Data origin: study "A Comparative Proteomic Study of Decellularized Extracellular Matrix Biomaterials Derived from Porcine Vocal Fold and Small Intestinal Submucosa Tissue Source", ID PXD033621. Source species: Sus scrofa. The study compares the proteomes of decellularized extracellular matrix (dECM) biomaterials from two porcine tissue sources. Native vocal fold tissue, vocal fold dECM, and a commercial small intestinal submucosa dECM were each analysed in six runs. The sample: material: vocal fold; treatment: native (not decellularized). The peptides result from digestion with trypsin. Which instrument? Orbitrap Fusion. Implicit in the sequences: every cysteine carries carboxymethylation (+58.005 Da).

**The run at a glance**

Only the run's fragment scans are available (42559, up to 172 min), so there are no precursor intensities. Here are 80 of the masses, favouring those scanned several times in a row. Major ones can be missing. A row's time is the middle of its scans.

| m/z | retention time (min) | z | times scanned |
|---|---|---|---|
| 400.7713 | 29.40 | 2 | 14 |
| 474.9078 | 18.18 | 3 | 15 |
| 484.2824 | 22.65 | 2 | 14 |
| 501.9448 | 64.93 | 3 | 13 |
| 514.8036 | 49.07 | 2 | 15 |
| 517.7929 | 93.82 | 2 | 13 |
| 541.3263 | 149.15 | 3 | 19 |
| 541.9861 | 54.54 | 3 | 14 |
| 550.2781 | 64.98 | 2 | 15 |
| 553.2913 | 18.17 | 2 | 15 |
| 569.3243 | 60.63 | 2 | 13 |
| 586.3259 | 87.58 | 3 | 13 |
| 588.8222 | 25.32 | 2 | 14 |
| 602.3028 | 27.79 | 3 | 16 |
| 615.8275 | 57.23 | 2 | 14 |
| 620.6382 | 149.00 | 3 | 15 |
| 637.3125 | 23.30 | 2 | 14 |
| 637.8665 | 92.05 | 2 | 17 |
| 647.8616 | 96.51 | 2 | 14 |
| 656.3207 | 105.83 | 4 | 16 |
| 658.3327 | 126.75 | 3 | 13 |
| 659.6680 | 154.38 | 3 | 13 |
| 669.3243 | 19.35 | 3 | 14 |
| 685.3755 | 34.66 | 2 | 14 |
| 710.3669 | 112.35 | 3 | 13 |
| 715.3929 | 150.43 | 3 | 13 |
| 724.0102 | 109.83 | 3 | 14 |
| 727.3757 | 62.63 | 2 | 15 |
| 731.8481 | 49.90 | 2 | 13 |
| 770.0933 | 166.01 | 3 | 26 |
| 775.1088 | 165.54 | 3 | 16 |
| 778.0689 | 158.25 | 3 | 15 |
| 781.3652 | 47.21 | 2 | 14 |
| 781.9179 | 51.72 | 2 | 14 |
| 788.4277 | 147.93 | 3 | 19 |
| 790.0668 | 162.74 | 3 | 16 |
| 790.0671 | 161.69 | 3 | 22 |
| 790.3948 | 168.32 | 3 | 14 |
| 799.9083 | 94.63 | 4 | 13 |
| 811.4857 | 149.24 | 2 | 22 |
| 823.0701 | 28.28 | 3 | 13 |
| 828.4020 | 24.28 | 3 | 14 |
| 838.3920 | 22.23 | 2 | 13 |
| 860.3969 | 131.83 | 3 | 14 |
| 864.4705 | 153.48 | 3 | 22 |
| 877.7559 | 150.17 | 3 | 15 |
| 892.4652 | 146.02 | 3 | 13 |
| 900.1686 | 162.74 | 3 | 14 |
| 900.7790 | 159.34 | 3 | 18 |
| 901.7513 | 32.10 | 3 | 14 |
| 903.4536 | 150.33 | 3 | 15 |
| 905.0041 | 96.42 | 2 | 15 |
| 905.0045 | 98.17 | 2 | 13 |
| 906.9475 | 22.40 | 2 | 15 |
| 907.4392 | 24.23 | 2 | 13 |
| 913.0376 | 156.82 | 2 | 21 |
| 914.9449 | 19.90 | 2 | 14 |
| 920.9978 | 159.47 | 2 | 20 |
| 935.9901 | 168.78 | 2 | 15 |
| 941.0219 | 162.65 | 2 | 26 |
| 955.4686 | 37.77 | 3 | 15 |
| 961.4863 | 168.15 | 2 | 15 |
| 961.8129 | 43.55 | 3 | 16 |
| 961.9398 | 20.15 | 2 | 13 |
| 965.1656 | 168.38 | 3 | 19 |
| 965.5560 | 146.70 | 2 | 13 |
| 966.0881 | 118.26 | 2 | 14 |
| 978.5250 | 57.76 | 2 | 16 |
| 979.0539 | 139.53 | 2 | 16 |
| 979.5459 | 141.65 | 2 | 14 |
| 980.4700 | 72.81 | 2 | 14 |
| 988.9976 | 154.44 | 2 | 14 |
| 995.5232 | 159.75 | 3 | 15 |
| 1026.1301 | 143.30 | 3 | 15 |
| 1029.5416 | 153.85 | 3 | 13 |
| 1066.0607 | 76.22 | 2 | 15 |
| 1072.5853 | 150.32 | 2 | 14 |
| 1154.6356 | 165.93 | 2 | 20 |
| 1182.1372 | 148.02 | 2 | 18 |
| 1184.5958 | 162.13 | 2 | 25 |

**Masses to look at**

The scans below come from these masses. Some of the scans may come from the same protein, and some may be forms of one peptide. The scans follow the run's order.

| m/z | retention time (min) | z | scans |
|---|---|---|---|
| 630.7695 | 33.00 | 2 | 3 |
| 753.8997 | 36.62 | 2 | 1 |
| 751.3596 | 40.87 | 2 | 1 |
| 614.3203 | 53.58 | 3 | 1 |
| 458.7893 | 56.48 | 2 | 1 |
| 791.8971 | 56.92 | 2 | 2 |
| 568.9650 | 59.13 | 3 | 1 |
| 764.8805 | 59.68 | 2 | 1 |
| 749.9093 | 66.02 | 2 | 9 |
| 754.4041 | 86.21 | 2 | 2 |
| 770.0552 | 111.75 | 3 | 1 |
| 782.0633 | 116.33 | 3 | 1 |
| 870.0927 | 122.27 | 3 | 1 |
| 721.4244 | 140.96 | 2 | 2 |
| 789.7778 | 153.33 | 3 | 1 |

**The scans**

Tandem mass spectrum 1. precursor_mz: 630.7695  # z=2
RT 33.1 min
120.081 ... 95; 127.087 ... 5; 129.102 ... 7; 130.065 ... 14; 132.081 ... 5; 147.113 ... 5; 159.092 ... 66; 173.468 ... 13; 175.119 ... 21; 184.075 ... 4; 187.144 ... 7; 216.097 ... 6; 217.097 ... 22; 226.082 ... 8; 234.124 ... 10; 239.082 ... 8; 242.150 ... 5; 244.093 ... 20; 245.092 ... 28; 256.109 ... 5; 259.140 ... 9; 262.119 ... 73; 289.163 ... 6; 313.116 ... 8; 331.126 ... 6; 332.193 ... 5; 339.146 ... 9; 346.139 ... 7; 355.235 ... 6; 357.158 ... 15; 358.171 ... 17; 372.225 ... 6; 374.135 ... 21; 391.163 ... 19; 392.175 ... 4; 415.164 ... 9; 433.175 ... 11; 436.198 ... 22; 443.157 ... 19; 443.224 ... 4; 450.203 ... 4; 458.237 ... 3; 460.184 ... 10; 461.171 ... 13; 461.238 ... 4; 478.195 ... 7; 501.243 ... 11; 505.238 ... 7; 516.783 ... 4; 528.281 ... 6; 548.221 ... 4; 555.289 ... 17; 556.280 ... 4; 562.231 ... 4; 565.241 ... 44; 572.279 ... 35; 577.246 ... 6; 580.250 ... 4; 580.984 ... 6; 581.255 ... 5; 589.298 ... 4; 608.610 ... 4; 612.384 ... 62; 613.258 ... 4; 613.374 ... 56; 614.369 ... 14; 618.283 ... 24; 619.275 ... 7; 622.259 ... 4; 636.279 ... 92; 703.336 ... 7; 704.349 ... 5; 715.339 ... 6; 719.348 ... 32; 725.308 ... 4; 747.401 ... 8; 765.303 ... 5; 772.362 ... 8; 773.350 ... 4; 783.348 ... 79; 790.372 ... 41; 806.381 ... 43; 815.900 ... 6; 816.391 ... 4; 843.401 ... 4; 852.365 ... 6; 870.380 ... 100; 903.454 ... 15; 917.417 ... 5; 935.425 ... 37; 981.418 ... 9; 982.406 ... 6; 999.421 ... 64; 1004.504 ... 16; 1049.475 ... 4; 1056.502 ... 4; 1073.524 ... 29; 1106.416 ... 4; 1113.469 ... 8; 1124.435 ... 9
Assignment: FNESFAEM[Oxidation]NR (near certain)
From: Cytochrome c oxidase subunit 4 isoform 1, mitochondrial (COX4I1, Q95283)
Peak assignments: [(120.081, "immonium F"), (175.119, "y(1)"), (216.097, "int NE-CO"), (226.082, "int NE-H2O"), (234.124, "a(2)"), (244.093, "int NE"), (245.092, "b(2)-NH3"), (262.119, "b(2)"), (289.163, "y(2)"), (313.116, "int NES-H2O"), (331.126, "int NES"), (374.135, "b(3)-NH3"), (391.163, "b(3)"), (392.175, "y(6)++"), (436.198, "y(3)"), (460.184, "b(4)-H2O"), (461.171, "b(4)-NH3"), (478.195, "b(4)"), (501.243, "y(4)-CH4SO"), (565.241, "y(4)"), (572.279, "y(5)-CH4SO"), (622.259, "precursor-NH3++"), (636.279, "y(5)"), (719.348, "y(6)-CH4SO"), (783.348, "y(6)"), (806.381, "y(7)-CH4SO"), (852.365, "y(7)-H2O"), (870.380, "y(7)"), (935.425, "y(8)-CH4SO"), (981.418, "y(8)-H2O"), (999.421, "y(8)"), (1113.469, "y(9)")]

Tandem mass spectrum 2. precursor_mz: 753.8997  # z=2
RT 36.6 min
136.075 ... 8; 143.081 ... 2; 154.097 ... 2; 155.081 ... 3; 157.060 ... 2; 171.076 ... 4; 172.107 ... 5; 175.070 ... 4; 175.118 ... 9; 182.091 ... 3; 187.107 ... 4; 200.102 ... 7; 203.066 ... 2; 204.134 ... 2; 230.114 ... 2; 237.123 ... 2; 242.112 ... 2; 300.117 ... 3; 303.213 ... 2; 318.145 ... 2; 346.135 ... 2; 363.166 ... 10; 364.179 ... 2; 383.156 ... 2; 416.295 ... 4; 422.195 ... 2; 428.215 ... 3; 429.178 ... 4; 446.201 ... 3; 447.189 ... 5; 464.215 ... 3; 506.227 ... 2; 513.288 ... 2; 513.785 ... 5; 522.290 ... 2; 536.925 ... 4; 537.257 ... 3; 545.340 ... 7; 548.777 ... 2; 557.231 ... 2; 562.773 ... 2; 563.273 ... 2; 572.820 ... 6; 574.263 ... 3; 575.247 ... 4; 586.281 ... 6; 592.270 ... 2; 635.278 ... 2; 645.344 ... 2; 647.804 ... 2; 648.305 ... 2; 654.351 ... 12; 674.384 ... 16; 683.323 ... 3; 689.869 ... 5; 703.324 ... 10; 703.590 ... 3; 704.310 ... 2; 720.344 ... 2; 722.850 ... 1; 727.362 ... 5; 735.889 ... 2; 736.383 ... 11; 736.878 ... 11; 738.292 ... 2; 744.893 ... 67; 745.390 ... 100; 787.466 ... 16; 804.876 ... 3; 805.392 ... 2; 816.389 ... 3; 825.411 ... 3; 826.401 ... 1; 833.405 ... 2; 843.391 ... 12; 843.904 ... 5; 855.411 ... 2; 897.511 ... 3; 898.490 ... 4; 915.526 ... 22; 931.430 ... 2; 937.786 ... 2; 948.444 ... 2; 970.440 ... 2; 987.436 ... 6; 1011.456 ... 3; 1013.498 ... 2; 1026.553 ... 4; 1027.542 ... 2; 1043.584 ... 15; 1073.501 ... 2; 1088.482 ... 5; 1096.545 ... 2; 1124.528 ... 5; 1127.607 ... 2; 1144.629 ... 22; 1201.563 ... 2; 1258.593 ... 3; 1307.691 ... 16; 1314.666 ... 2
Assignment: QAYTQQIEELKR (near certain)
From: Myosin-2 (MYH2, Q9TV63)
Peak assignments: [(136.075, "immonium Y"), (172.107, "a(2)"), (175.118, "y(1)"), (182.091, "b(2)-H2O"), (200.102, "b(2)"), (230.114, "int TQ"), (303.213, "y(2)"), (346.135, "b(3)-NH3"), (363.166, "b(3)"), (416.295, "y(3)"), (446.201, "b(4)-H2O"), (447.189, "b(4)-NH3"), (464.215, "b(4)"), (513.288, "y(8)-H2O++"), (513.785, "y(8)-NH3++"), (522.290, "y(8)++"), (545.340, "y(4)"), (572.820, "y(9)++"), (574.263, "b(5)-H2O"), (575.247, "b(5)-NH3"), (592.270, "b(5)"), (645.344, "y(10)-H2O++"), (654.351, "y(10)++"), (674.384, "y(5)"), (689.869, "y(11)++"), (744.893, "precursor-H2O++"), (745.390, "precursor-NH3++"), (787.466, "y(6)"), (816.389, "b(7)-NH3"), (897.511, "y(7)-H2O"), (898.490, "y(7)-NH3"), (915.526, "y(7)"), (1026.553, "y(8)-NH3"), (1043.584, "y(8)"), (1127.607, "y(9)-NH3"), (1144.629, "y(9)"), (1307.691, "y(10)"), (1314.666, "b(11)-H2O")]

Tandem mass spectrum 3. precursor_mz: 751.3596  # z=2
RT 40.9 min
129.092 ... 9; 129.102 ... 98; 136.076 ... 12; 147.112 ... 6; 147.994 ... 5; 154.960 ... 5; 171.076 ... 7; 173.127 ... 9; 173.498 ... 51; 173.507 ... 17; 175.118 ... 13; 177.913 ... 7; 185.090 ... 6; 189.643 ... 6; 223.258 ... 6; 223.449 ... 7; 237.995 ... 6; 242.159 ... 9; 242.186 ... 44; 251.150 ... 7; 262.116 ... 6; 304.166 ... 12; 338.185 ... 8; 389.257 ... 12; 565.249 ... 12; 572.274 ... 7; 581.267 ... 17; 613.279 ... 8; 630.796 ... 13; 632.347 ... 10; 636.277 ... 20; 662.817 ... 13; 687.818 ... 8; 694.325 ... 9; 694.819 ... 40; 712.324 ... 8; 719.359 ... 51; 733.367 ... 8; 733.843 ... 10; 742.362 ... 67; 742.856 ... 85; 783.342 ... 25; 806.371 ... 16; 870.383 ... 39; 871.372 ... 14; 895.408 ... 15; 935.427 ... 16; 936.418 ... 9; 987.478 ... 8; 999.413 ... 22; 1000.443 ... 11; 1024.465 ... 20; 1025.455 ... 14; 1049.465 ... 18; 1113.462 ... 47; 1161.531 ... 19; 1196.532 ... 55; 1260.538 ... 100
Against scan 1, the neutral mass is about 241.18 Da heavier. The peaks in common include scan 1's y(1), y(4), y(5), y(6), y(7), y(8) and y(9). Shifted by that mass: scan 1's b(3) to 632.347 (b(5) here), b(4) to 719.359 (b(6) here).
Assignment: LKFNESFAEM[Oxidation]NR (near certain)
From: Cytochrome c oxidase subunit 4 isoform 1, mitochondrial (COX4I1, Q95283)
Peak assignments: [(175.118, "y(1)"), (242.186, "b(2)"), (389.257, "b(3)"), (565.249, "y(4)"), (632.347, "b(5)"), (636.277, "y(5)"), (662.817, "y(11)-CH4SO++"), (694.819, "y(11)++"), (719.359, "b(6)"), (742.362, "precursor-H2O++"), (742.856, "precursor-NH3++"), (783.342, "y(6)"), (870.383, "y(7)"), (935.427, "y(8)-CH4SO"), (999.413, "y(8)"), (1049.465, "y(9)-CH4SO"), (1113.462, "y(9)"), (1196.532, "b(10)-NH3"), (1260.538, "y(10)")]

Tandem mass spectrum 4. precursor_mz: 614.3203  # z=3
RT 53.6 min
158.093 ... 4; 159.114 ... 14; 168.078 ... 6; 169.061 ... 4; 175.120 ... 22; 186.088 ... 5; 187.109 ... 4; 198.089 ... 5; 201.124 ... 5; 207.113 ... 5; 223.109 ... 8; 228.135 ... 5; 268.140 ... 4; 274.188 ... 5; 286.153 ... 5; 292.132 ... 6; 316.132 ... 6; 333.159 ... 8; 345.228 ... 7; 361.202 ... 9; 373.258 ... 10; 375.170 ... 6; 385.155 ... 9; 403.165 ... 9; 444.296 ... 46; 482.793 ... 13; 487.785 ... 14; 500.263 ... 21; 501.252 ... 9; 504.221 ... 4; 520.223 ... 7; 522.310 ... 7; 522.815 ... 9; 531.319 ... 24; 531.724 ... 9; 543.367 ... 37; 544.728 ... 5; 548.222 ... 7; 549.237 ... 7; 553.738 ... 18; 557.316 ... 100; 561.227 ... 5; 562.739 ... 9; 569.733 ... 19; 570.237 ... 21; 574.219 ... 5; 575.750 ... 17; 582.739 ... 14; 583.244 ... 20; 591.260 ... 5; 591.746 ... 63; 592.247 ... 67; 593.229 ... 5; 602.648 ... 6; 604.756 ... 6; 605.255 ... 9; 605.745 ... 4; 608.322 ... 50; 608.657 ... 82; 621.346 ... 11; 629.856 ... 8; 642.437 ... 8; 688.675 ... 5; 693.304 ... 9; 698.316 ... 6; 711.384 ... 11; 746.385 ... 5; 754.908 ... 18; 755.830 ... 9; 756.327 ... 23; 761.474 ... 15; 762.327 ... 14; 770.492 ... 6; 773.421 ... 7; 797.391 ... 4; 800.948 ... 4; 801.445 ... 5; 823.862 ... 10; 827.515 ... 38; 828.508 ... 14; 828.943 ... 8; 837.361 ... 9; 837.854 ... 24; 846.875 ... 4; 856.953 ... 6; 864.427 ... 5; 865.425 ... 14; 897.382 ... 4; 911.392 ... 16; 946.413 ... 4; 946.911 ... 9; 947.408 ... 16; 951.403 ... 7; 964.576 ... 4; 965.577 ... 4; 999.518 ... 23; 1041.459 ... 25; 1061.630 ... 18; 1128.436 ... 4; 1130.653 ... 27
Assignment: none found

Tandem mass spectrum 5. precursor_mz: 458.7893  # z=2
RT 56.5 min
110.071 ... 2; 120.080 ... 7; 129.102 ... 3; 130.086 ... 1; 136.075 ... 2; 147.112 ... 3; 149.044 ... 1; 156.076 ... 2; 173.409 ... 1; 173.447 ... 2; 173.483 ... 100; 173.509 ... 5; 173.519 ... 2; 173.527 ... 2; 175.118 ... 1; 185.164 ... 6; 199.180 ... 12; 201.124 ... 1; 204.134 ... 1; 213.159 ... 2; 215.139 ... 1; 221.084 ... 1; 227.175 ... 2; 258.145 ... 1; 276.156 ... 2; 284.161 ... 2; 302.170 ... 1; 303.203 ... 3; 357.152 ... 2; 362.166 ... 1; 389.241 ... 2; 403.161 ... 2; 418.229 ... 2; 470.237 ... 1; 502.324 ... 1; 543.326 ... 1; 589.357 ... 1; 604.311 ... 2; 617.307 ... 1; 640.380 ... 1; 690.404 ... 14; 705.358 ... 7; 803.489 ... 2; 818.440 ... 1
Assignment: IITSLLEK (very likely)
From: Peroxisomal bifunctional enzyme (EHHADH, A0A8D1PFI4)
Peak assignments: [(129.102, "y(1)-H2O"), (130.086, "y(1)-NH3"), (147.112, "y(1)"), (199.180, "a(2)"), (227.175, "b(2)"), (258.145, "y(2)-H2O"), (276.156, "y(2)"), (389.241, "y(3)"), (502.324, "y(4)"), (589.357, "y(5)"), (690.404, "y(6)"), (803.489, "y(7)")]

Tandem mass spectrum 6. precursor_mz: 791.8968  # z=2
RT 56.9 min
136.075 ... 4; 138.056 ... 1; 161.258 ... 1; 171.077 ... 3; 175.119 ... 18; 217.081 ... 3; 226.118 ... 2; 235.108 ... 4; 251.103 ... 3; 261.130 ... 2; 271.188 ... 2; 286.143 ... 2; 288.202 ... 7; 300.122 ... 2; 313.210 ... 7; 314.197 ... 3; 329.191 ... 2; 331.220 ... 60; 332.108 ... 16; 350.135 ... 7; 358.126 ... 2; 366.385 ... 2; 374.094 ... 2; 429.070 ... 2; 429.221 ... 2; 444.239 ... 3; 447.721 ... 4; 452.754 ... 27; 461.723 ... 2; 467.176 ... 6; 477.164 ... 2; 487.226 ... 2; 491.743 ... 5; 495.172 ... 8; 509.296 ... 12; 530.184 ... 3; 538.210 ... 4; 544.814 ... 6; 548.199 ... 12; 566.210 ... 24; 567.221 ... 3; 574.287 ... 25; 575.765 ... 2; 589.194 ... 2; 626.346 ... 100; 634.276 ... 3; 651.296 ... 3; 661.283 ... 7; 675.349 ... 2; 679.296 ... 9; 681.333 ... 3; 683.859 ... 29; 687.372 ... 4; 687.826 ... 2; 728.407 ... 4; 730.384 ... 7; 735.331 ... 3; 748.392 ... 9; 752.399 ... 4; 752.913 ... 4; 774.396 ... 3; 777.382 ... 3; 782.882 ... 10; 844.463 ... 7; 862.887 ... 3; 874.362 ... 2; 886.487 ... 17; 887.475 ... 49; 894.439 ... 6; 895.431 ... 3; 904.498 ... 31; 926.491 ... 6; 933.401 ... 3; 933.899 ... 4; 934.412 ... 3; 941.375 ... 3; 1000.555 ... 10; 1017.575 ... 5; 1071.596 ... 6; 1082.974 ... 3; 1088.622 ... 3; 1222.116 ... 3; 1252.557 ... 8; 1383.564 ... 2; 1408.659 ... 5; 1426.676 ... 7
Assignment: SEDYALPVYVDRR (near certain)
From: Cytochrome c oxidase subunit 4 isoform 1, mitochondrial (COX4I1, Q95283)
Peak assignments: [(136.075, "immonium Y"), (175.119, "y(1)"), (217.081, "b(2)"), (235.108, "int YA"), (313.210, "y(2)-H2O"), (314.197, "y(2)-NH3"), (331.220, "y(2)"), (332.108, "b(3)"), (350.135, "int DYA"), (429.221, "y(3)-NH3"), (444.239, "y(7)-NH3++"), (452.754, "y(7)++"), (467.176, "a(4)"), (477.164, "b(4)-H2O"), (495.172, "b(4)"), (509.296, "y(8)++"), (544.814, "y(9)++"), (548.199, "b(5)-H2O"), (566.210, "b(5)"), (574.287, "int PVYVD"), (626.346, "y(10)++"), (651.296, "a(6)"), (661.283, "b(6)-H2O"), (675.349, "y(11)-NH3++"), (679.296, "b(6)"), (683.859, "y(11)++"), (730.384, "int PVYVDR"), (886.487, "y(7)-H2O"), (887.475, "y(7)-NH3"), (904.498, "y(7)"), (1000.555, "y(8)-NH3"), (1017.575, "y(8)"), (1071.596, "y(9)-NH3"), (1088.622, "y(9)")]

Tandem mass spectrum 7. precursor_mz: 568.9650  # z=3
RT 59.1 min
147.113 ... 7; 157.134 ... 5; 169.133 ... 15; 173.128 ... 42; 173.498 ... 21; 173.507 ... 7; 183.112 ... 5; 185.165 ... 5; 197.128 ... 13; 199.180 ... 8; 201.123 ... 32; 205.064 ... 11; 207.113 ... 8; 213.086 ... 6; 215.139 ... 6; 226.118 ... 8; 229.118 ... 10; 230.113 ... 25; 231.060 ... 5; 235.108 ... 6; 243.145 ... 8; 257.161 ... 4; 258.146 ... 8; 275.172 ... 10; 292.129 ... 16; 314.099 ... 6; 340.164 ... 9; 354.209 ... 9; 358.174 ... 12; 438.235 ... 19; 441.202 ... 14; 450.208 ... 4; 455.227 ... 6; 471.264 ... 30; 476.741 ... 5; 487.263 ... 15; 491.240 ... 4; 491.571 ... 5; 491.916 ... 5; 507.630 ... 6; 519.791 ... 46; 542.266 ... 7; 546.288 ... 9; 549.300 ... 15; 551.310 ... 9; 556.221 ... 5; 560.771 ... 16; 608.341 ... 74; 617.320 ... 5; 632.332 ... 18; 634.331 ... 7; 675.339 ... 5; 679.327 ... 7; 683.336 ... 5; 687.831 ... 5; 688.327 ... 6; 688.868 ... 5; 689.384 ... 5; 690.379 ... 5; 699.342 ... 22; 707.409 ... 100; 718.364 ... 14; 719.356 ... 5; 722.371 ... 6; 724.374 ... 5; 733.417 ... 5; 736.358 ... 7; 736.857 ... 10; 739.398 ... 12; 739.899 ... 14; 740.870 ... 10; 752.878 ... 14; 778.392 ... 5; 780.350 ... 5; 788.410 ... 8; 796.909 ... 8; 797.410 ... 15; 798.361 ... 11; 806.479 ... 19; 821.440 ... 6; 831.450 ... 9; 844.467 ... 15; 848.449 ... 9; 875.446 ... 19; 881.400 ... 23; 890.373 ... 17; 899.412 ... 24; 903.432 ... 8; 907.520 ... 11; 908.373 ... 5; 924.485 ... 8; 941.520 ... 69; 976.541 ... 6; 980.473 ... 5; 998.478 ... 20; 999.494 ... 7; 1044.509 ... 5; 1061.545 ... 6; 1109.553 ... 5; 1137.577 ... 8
Assignment: NKDPLN[Deamidated]DTVVGLYQK (near certain)
From: Myosin-2 (MYH2, Q9TV63)
Peak assignments: [(147.113, "y(1)"), (226.118, "b(2)-NH3"), (243.145, "b(2)"), (257.161, "y(2)-H2O"), (258.146, "y(2)-NH3"), (275.172, "y(2)"), (340.164, "b(3)-H2O"), (354.209, "y(6)++"), (358.174, "b(3)"), (438.235, "y(3)"), (441.202, "b(8)-H2O++"), (450.208, "b(8)++"), (455.227, "b(4)"), (608.341, "y(5)"), (617.320, "y(11)-NH3++"), (634.331, "b(12)++"), (683.336, "b(6)"), (690.379, "y(6)-NH3"), (707.409, "y(6)"), (780.350, "b(7)-H2O"), (798.361, "b(7)"), (806.479, "y(7)"), (881.400, "b(8)-H2O"), (899.412, "b(8)"), (907.520, "y(8)"), (980.473, "b(9)-H2O"), (998.478, "b(9)"), (1137.577, "y(10)")]

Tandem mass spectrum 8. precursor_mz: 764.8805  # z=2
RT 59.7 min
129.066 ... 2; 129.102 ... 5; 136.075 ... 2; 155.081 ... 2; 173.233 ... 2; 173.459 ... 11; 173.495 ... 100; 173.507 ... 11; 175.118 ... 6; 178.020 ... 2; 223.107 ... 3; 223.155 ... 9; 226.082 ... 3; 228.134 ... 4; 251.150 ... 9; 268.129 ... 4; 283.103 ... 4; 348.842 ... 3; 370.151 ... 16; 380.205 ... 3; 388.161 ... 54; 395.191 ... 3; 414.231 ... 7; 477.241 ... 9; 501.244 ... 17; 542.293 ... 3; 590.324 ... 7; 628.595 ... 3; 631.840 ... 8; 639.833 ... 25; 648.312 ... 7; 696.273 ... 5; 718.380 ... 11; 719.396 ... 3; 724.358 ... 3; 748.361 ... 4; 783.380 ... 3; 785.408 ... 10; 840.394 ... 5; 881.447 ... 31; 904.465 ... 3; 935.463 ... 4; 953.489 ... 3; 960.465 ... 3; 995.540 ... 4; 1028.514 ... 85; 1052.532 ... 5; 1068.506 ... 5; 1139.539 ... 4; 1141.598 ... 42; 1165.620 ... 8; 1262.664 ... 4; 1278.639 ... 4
Assignment: SYHIFYQITSNR (near certain)
From: Myosin-2 (MYH2, Q9TV63)
Peak assignments: [(136.075, "immonium Y"), (175.118, "y(1)"), (223.107, "a(2)"), (223.155, "int HI-CO"), (251.150, "int HI"), (370.151, "b(3)-H2O"), (388.161, "b(3)"), (477.241, "y(4)"), (501.244, "b(4)"), (590.324, "y(5)"), (639.833, "y(10)++"), (648.312, "b(5)"), (718.380, "y(6)"), (881.447, "y(7)"), (1028.514, "y(8)"), (1141.598, "y(9)")]

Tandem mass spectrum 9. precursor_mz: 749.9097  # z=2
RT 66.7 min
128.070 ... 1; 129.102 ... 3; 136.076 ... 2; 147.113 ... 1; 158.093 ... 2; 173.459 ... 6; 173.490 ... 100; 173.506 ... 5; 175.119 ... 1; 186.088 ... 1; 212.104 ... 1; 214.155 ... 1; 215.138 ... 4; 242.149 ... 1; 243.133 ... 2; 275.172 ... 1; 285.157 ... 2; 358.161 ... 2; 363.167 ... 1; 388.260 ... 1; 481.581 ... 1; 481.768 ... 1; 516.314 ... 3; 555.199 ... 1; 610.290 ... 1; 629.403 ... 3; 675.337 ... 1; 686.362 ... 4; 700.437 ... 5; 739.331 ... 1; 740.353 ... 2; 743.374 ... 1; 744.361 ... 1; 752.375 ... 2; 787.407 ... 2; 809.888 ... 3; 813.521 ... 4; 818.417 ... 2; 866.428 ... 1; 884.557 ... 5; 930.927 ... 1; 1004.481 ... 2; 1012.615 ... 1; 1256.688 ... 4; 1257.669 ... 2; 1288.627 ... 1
Assignment: IEDEQALAIQLQK (toss-up); alternatively IEDEQALALQLQK (toss-up)
From: Myosin-2 (MYH2, Q9TV63)
Peak assignments under the best match: [(129.102, "y(1)-H2O"), (147.113, "y(1)"), (215.138, "a(2)"), (243.133, "b(2)"), (275.172, "y(2)"), (358.161, "b(3)"), (388.260, "y(3)"), (516.314, "y(4)"), (629.403, "y(5)"), (700.437, "y(6)"), (813.521, "y(7)"), (884.557, "y(8)"), (1012.615, "y(9)"), (1256.688, "y(11)")]

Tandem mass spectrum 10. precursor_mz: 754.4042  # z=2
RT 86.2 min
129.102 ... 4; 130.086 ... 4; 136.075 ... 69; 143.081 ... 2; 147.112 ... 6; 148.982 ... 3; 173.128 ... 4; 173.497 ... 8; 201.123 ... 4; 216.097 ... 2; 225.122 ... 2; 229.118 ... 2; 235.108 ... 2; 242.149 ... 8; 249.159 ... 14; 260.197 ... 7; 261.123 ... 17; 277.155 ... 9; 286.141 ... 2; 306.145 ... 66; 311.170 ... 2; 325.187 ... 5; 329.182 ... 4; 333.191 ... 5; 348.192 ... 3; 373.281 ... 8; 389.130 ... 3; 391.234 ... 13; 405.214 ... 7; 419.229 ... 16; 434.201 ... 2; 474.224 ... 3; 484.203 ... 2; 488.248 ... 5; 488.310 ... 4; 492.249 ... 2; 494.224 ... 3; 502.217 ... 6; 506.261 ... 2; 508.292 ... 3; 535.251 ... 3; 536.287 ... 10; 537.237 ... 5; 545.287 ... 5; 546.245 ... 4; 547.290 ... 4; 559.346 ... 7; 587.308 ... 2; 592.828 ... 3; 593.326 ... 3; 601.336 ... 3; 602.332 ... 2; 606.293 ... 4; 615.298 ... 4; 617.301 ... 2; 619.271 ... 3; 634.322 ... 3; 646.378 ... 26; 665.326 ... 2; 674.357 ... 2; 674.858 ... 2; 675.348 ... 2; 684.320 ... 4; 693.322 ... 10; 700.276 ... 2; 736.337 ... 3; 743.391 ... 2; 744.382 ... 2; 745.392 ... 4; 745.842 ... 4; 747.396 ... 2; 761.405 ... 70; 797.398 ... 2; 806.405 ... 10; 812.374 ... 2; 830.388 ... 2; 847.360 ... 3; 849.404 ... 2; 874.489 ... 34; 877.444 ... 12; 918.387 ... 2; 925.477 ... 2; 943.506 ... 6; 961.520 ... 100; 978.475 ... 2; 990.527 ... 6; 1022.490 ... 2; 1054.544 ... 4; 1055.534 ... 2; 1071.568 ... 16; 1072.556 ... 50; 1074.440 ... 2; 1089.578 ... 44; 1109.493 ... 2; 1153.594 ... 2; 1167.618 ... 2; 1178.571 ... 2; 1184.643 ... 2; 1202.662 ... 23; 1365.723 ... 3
Assignment: AAYLQSLN[Deamidated]SADLLK (near certain)
From: Myosin-2 (MYH2, Q9TV63)
Peak assignments: [(129.102, "y(1)-H2O"), (130.086, "y(1)-NH3"), (136.075, "immonium Y"), (143.081, "b(2)"), (147.112, "y(1)"), (173.128, "int SL-CO"), (201.123, "int SL"), (216.097, "int QS"), (229.118, "int LN[Deamidated]"), (235.108, "int AY"), (242.149, "int LQ"), (249.159, "int YL-CO"), (260.197, "y(2)"), (277.155, "int YL"), (306.145, "b(3)"), (311.170, "int LQS-H2O"), (329.182, "int LQS"), (348.192, "int AYL"), (373.281, "y(3)"), (389.130, "int N[Deamidated]SAD"), (391.234, "a(4)"), (405.214, "int YLQ"), (419.229, "b(4)"), (488.310, "y(4)"), (536.287, "y(10)-H2O++"), (545.287, "y(10)++"), (547.290, "b(5)"), (559.346, "y(5)"), (592.828, "y(11)-H2O++"), (593.326, "y(11)-NH3++"), (617.301, "b(6)-NH3"), (634.322, "b(6)"), (646.378, "y(6)"), (674.357, "y(12)-H2O++"), (674.858, "y(12)-NH3++"), (743.391, "y(7)-H2O"), (744.382, "y(7)-NH3"), (745.392, "precursor-H2O++"), (747.396, "b(7)"), (761.405, "y(7)"), (874.489, "y(8)"), (943.506, "y(9)-H2O"), (961.520, "y(9)"), (1071.568, "y(10)-H2O"), (1072.556, "y(10)-NH3"), (1089.578, "y(10)"), (1184.643, "y(11)-H2O"), (1202.662, "y(11)"), (1365.723, "y(12)")]

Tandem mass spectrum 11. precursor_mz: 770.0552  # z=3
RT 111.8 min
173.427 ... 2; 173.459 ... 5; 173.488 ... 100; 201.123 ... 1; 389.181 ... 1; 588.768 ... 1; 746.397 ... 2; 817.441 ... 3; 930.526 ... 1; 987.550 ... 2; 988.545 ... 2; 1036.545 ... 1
Assignment: TTPYQIACGISQGLADNTVVAK (toss-up)
From: threonine--tRNA ligase (TARS1, A0A8D1X1G7), if the peptide is right
Peak assignments: [(201.123, "y(2)-NH3"), (746.397, "y(7)"), (817.441, "y(8)"), (930.526, "y(9)"), (987.550, "y(10)"), (988.545, "y(10) isotope")]

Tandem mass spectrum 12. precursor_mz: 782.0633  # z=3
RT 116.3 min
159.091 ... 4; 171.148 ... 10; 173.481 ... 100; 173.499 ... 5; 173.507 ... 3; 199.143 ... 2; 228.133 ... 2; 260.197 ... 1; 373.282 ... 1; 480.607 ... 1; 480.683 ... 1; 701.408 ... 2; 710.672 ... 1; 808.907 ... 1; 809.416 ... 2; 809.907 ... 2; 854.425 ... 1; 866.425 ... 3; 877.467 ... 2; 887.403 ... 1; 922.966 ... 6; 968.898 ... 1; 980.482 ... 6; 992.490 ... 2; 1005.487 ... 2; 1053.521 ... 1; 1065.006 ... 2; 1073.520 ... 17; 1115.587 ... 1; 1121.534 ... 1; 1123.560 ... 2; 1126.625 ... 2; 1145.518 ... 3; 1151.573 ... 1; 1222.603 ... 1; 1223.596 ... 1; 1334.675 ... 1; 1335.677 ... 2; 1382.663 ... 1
Assignment: VVWDLDRPLEEDCTLELLK (near certain)
From: threonine--tRNA ligase (TARS1, A0A8D1X1G7)
Peak assignments: [(159.091, "immonium W"), (171.148, "a(2)"), (199.143, "b(2)"), (260.197, "y(2)"), (373.282, "y(3)"), (808.907, "y(13)++"), (809.416, "y(13)++ isotope"), (866.425, "y(14)++"), (877.467, "y(7)"), (922.966, "y(15)++"), (980.482, "y(16)++"), (992.490, "y(8)"), (1065.006, "y(17)-NH3++"), (1073.520, "y(17)++"), (1121.534, "y(9)"), (1334.675, "b(11)-H2O"), (1335.677, "b(11)-H2O isotope")]

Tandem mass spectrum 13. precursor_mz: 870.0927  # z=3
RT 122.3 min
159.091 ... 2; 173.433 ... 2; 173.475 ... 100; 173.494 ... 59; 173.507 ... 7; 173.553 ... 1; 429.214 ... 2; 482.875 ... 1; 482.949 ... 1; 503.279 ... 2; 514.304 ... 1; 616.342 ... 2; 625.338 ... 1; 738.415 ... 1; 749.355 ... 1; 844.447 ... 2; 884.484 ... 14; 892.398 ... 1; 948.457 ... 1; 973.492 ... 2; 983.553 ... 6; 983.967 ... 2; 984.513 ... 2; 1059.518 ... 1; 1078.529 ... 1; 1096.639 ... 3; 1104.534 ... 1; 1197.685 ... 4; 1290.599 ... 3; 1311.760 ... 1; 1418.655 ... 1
Assignment: KKLETDISQM[Oxidation]QGEMEDILQEAR (very likely)
From: Myosin-2 (MYH2, Q9TV63)
Peak assignments: [(616.342, "y(5)"), (844.447, "y(7)"), (973.492, "y(8)"), (1104.534, "y(9)"), (1290.599, "y(11)"), (1418.655, "y(12)")]
Another precursor seems to contribute: LEWLTLVPNAVNLEK, 2+, precursor 869.99. Ions: b(3) 429.214, y(4) 503.279, y(8) 884.484, y(9) 983.553, y(10) 1096.639, y(11) 1197.685

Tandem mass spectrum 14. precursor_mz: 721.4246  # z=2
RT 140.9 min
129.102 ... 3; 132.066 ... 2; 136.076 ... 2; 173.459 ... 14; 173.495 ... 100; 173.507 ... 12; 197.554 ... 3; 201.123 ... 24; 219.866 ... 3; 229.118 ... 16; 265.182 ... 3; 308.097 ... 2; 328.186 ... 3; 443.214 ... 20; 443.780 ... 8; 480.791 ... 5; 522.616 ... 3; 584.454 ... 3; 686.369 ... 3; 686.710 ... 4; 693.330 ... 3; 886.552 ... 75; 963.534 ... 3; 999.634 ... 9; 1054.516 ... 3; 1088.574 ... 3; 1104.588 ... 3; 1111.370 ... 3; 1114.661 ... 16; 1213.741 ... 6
Assignment: DIVDIPQLFILR (very likely)
From: Protein-arginine deiminase (PADI1, A0A8D1CS67)
Peak assignments: [(201.123, "a(2)"), (229.118, "b(2)"), (328.186, "b(3)"), (443.214, "b(4)"), (443.780, "y(7)++"), (886.552, "y(7)"), (999.634, "y(8)"), (1114.661, "y(9)"), (1213.741, "y(10)")]

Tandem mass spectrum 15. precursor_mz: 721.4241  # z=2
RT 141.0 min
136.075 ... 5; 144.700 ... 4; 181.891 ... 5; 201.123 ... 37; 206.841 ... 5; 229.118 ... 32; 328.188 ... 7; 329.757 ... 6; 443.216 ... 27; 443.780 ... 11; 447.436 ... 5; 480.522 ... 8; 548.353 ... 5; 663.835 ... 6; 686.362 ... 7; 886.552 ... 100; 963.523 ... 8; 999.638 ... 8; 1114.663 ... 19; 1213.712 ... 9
Same precursor as scan 14 and at about the same time. Shared peaks include that scan's b(2), b(3), b(4), y(7), y(7)++, y(8) and y(9).
Assignment: DIVDIPQLFILR (very likely)
From: Protein-arginine deiminase (PADI1, A0A8D1CS67)
Peak assignments: [(201.123, "a(2)"), (229.118, "b(2)"), (328.188, "b(3)"), (443.216, "b(4)"), (443.780, "y(7)++"), (548.353, "y(4)"), (886.552, "y(7)"), (999.638, "y(8)"), (1114.663, "y(9)")]

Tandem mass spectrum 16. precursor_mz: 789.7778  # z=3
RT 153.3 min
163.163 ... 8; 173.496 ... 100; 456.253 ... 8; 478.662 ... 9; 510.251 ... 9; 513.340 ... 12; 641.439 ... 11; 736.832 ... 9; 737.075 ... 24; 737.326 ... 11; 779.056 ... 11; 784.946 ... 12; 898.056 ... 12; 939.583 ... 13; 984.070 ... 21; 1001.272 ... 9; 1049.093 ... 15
Assignment: TGLEN[Deamidated]GILLCELLNAIKPGLVK (very likely)
From: LIM and calponin homology domains 1 (A0A8D1EVR7)
Peak assignments: [(513.340, "y(5)"), (641.439, "y(6)"), (784.946, "y(14)++"), (898.056, "y(16)++"), (939.583, "y(9)"), (984.070, "y(18)++")]

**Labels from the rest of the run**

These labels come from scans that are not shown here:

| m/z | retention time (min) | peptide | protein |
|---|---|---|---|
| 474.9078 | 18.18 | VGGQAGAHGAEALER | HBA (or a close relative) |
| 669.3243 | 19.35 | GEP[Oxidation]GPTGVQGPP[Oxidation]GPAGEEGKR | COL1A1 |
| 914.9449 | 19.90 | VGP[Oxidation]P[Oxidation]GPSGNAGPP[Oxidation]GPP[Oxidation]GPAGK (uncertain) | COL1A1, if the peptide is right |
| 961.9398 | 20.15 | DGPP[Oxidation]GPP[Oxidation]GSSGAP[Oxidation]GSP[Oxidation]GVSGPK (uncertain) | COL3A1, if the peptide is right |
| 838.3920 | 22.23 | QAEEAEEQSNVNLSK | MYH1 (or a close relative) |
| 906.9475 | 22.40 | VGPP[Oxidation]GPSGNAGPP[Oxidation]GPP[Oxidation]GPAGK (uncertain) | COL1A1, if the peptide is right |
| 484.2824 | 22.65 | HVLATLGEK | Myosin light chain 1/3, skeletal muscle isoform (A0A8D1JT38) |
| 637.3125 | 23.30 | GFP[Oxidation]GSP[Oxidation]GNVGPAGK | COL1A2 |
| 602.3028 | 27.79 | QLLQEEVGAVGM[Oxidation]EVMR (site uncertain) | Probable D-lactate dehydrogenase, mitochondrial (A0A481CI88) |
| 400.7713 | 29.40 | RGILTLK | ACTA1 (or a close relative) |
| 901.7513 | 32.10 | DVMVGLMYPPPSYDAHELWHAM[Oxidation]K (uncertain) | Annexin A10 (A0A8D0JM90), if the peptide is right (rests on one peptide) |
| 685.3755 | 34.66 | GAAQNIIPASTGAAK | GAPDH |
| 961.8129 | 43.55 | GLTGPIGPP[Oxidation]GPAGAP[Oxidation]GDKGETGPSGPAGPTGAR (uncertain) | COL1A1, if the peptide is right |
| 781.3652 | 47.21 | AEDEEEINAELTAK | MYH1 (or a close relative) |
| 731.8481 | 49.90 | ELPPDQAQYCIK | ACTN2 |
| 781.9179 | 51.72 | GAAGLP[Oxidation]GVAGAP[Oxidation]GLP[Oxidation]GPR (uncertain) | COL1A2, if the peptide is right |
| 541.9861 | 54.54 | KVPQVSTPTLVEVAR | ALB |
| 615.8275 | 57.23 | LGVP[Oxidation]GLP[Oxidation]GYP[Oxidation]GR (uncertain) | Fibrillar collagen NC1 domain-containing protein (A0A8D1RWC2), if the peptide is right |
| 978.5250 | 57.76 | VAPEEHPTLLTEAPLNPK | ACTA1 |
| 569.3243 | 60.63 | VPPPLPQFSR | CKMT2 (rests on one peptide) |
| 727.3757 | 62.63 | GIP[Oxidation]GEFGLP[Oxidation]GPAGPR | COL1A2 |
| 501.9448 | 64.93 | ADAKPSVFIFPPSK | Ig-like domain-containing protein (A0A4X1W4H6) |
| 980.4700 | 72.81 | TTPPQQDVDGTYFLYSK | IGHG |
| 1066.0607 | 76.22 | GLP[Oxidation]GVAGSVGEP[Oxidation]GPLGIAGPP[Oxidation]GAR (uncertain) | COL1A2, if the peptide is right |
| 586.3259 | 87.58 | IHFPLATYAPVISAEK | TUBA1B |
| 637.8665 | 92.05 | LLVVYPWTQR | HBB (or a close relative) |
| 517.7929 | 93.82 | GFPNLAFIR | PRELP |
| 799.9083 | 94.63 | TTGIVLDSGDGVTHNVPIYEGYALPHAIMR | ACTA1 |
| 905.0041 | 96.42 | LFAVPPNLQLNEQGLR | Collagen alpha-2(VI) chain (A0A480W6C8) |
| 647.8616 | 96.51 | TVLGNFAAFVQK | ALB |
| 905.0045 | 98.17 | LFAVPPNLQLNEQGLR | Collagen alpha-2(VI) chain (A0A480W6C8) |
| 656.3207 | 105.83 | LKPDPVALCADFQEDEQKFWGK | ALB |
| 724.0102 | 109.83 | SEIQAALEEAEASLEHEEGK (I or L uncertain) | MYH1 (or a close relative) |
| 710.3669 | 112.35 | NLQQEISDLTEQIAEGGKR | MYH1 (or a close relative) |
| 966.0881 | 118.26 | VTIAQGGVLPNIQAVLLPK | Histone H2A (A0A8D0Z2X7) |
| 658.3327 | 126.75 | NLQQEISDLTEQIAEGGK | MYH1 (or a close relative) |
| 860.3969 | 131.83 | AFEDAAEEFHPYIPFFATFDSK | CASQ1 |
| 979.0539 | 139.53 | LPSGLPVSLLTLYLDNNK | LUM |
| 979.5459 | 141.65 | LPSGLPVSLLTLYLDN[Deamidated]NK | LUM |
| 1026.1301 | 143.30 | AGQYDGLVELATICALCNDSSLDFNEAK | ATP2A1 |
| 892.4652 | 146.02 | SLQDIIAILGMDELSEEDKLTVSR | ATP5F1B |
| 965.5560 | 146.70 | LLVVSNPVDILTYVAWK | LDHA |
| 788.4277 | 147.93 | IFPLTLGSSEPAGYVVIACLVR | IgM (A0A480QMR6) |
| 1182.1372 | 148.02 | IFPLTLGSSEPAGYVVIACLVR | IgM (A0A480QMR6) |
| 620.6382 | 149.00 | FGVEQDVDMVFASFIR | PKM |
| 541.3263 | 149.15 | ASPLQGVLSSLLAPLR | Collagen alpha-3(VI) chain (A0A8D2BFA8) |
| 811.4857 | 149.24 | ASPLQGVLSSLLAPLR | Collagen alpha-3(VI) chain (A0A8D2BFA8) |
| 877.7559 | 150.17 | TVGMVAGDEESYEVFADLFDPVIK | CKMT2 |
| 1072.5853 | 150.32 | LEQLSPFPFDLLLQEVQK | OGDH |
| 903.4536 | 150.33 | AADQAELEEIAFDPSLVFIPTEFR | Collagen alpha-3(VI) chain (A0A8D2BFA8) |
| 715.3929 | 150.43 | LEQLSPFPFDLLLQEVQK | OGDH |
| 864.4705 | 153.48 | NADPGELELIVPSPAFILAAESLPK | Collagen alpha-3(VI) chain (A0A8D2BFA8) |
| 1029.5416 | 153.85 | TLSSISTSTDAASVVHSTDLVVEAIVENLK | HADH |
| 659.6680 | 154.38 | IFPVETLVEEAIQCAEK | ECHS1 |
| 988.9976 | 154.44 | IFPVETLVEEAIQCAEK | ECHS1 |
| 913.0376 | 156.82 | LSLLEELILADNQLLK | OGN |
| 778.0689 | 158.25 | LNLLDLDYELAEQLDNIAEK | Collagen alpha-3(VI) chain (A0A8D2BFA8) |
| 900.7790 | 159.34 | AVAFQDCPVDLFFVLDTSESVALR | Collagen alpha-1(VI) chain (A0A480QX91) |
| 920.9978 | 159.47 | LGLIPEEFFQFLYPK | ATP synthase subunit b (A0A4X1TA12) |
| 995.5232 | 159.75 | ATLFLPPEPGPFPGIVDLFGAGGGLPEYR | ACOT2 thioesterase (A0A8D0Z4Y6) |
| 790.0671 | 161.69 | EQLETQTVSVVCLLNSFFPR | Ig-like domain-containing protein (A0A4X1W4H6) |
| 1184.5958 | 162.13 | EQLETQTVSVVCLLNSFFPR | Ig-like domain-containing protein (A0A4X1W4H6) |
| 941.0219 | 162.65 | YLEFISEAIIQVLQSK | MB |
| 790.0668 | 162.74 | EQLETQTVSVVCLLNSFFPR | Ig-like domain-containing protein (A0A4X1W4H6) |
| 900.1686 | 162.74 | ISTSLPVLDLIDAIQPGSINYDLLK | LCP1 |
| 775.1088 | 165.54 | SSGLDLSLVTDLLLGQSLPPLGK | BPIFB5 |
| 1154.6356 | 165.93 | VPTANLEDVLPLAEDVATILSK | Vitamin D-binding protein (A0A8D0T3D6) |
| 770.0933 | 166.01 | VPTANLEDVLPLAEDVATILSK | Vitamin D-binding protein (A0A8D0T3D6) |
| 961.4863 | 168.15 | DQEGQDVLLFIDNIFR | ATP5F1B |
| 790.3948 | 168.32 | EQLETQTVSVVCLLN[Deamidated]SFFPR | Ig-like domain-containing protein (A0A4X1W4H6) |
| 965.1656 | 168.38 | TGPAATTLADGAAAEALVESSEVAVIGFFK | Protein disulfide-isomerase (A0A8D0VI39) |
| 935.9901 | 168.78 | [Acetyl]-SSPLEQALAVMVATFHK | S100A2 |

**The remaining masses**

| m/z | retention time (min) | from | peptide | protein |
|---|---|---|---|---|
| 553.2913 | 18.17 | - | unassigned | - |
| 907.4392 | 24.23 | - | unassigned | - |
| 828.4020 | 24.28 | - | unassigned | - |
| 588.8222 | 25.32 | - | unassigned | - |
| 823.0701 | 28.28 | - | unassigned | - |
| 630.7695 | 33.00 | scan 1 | FNESFAEM[Oxidation]NR | COX4I1 |
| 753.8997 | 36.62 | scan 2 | QAYTQQIEELKR | MYH2 |
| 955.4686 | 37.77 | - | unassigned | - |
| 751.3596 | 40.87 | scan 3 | LKFNESFAEM[Oxidation]NR | COX4I1 |
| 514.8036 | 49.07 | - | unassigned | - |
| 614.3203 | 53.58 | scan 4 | unassigned | - |
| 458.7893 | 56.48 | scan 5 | IITSLLEK | EHHADH |
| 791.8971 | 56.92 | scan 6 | SEDYALPVYVDRR | COX4I1 |
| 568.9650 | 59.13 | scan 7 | NKDPLN[Deamidated]DTVVGLYQK | MYH2 |
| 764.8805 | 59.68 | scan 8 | SYHIFYQITSNR | MYH2 |
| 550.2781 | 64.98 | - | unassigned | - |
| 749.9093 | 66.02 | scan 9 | IEDEQALAIQLQK (I or L uncertain) | MYH2 |
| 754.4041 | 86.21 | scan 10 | AAYLQSLN[Deamidated]SADLLK | MYH2 |
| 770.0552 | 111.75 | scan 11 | TTPYQIACGISQGLADNTVVAK (uncertain) | TARS1, if the peptide is right |
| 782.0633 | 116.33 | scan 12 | VVWDLDRPLEEDCTLELLK | TARS1 |
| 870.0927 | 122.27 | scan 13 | KKLETDISQM[Oxidation]QGEMEDILQEAR | MYH2 |
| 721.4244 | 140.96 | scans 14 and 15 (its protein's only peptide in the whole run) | DIVDIPQLFILR | PADI1 (rests on one peptide) |
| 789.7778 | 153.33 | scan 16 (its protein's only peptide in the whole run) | TGLEN[Deamidated]GILLCELLNAIKPGLVK | LIM and calponin homology domains 1 (A0A8D1EVR7) (rests on one peptide) |

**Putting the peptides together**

- Scans 1, 3 and 6: 3 peptides of Cytochrome c oxidase subunit 4 isoform 1, mitochondrial (COX4I1, Q95283). These scans cover residues 30-42 and 84-95 of its 97 residues.
- Scans 2, 7, 8, 9, 10 and 13: 6 peptides of Myosin-2 (MYH2, Q9TV63). These scans cover residues 285-296, 387-400, 600-614, 1098-1110, 1310-1321 and 1732-1753 of its 1939 residues.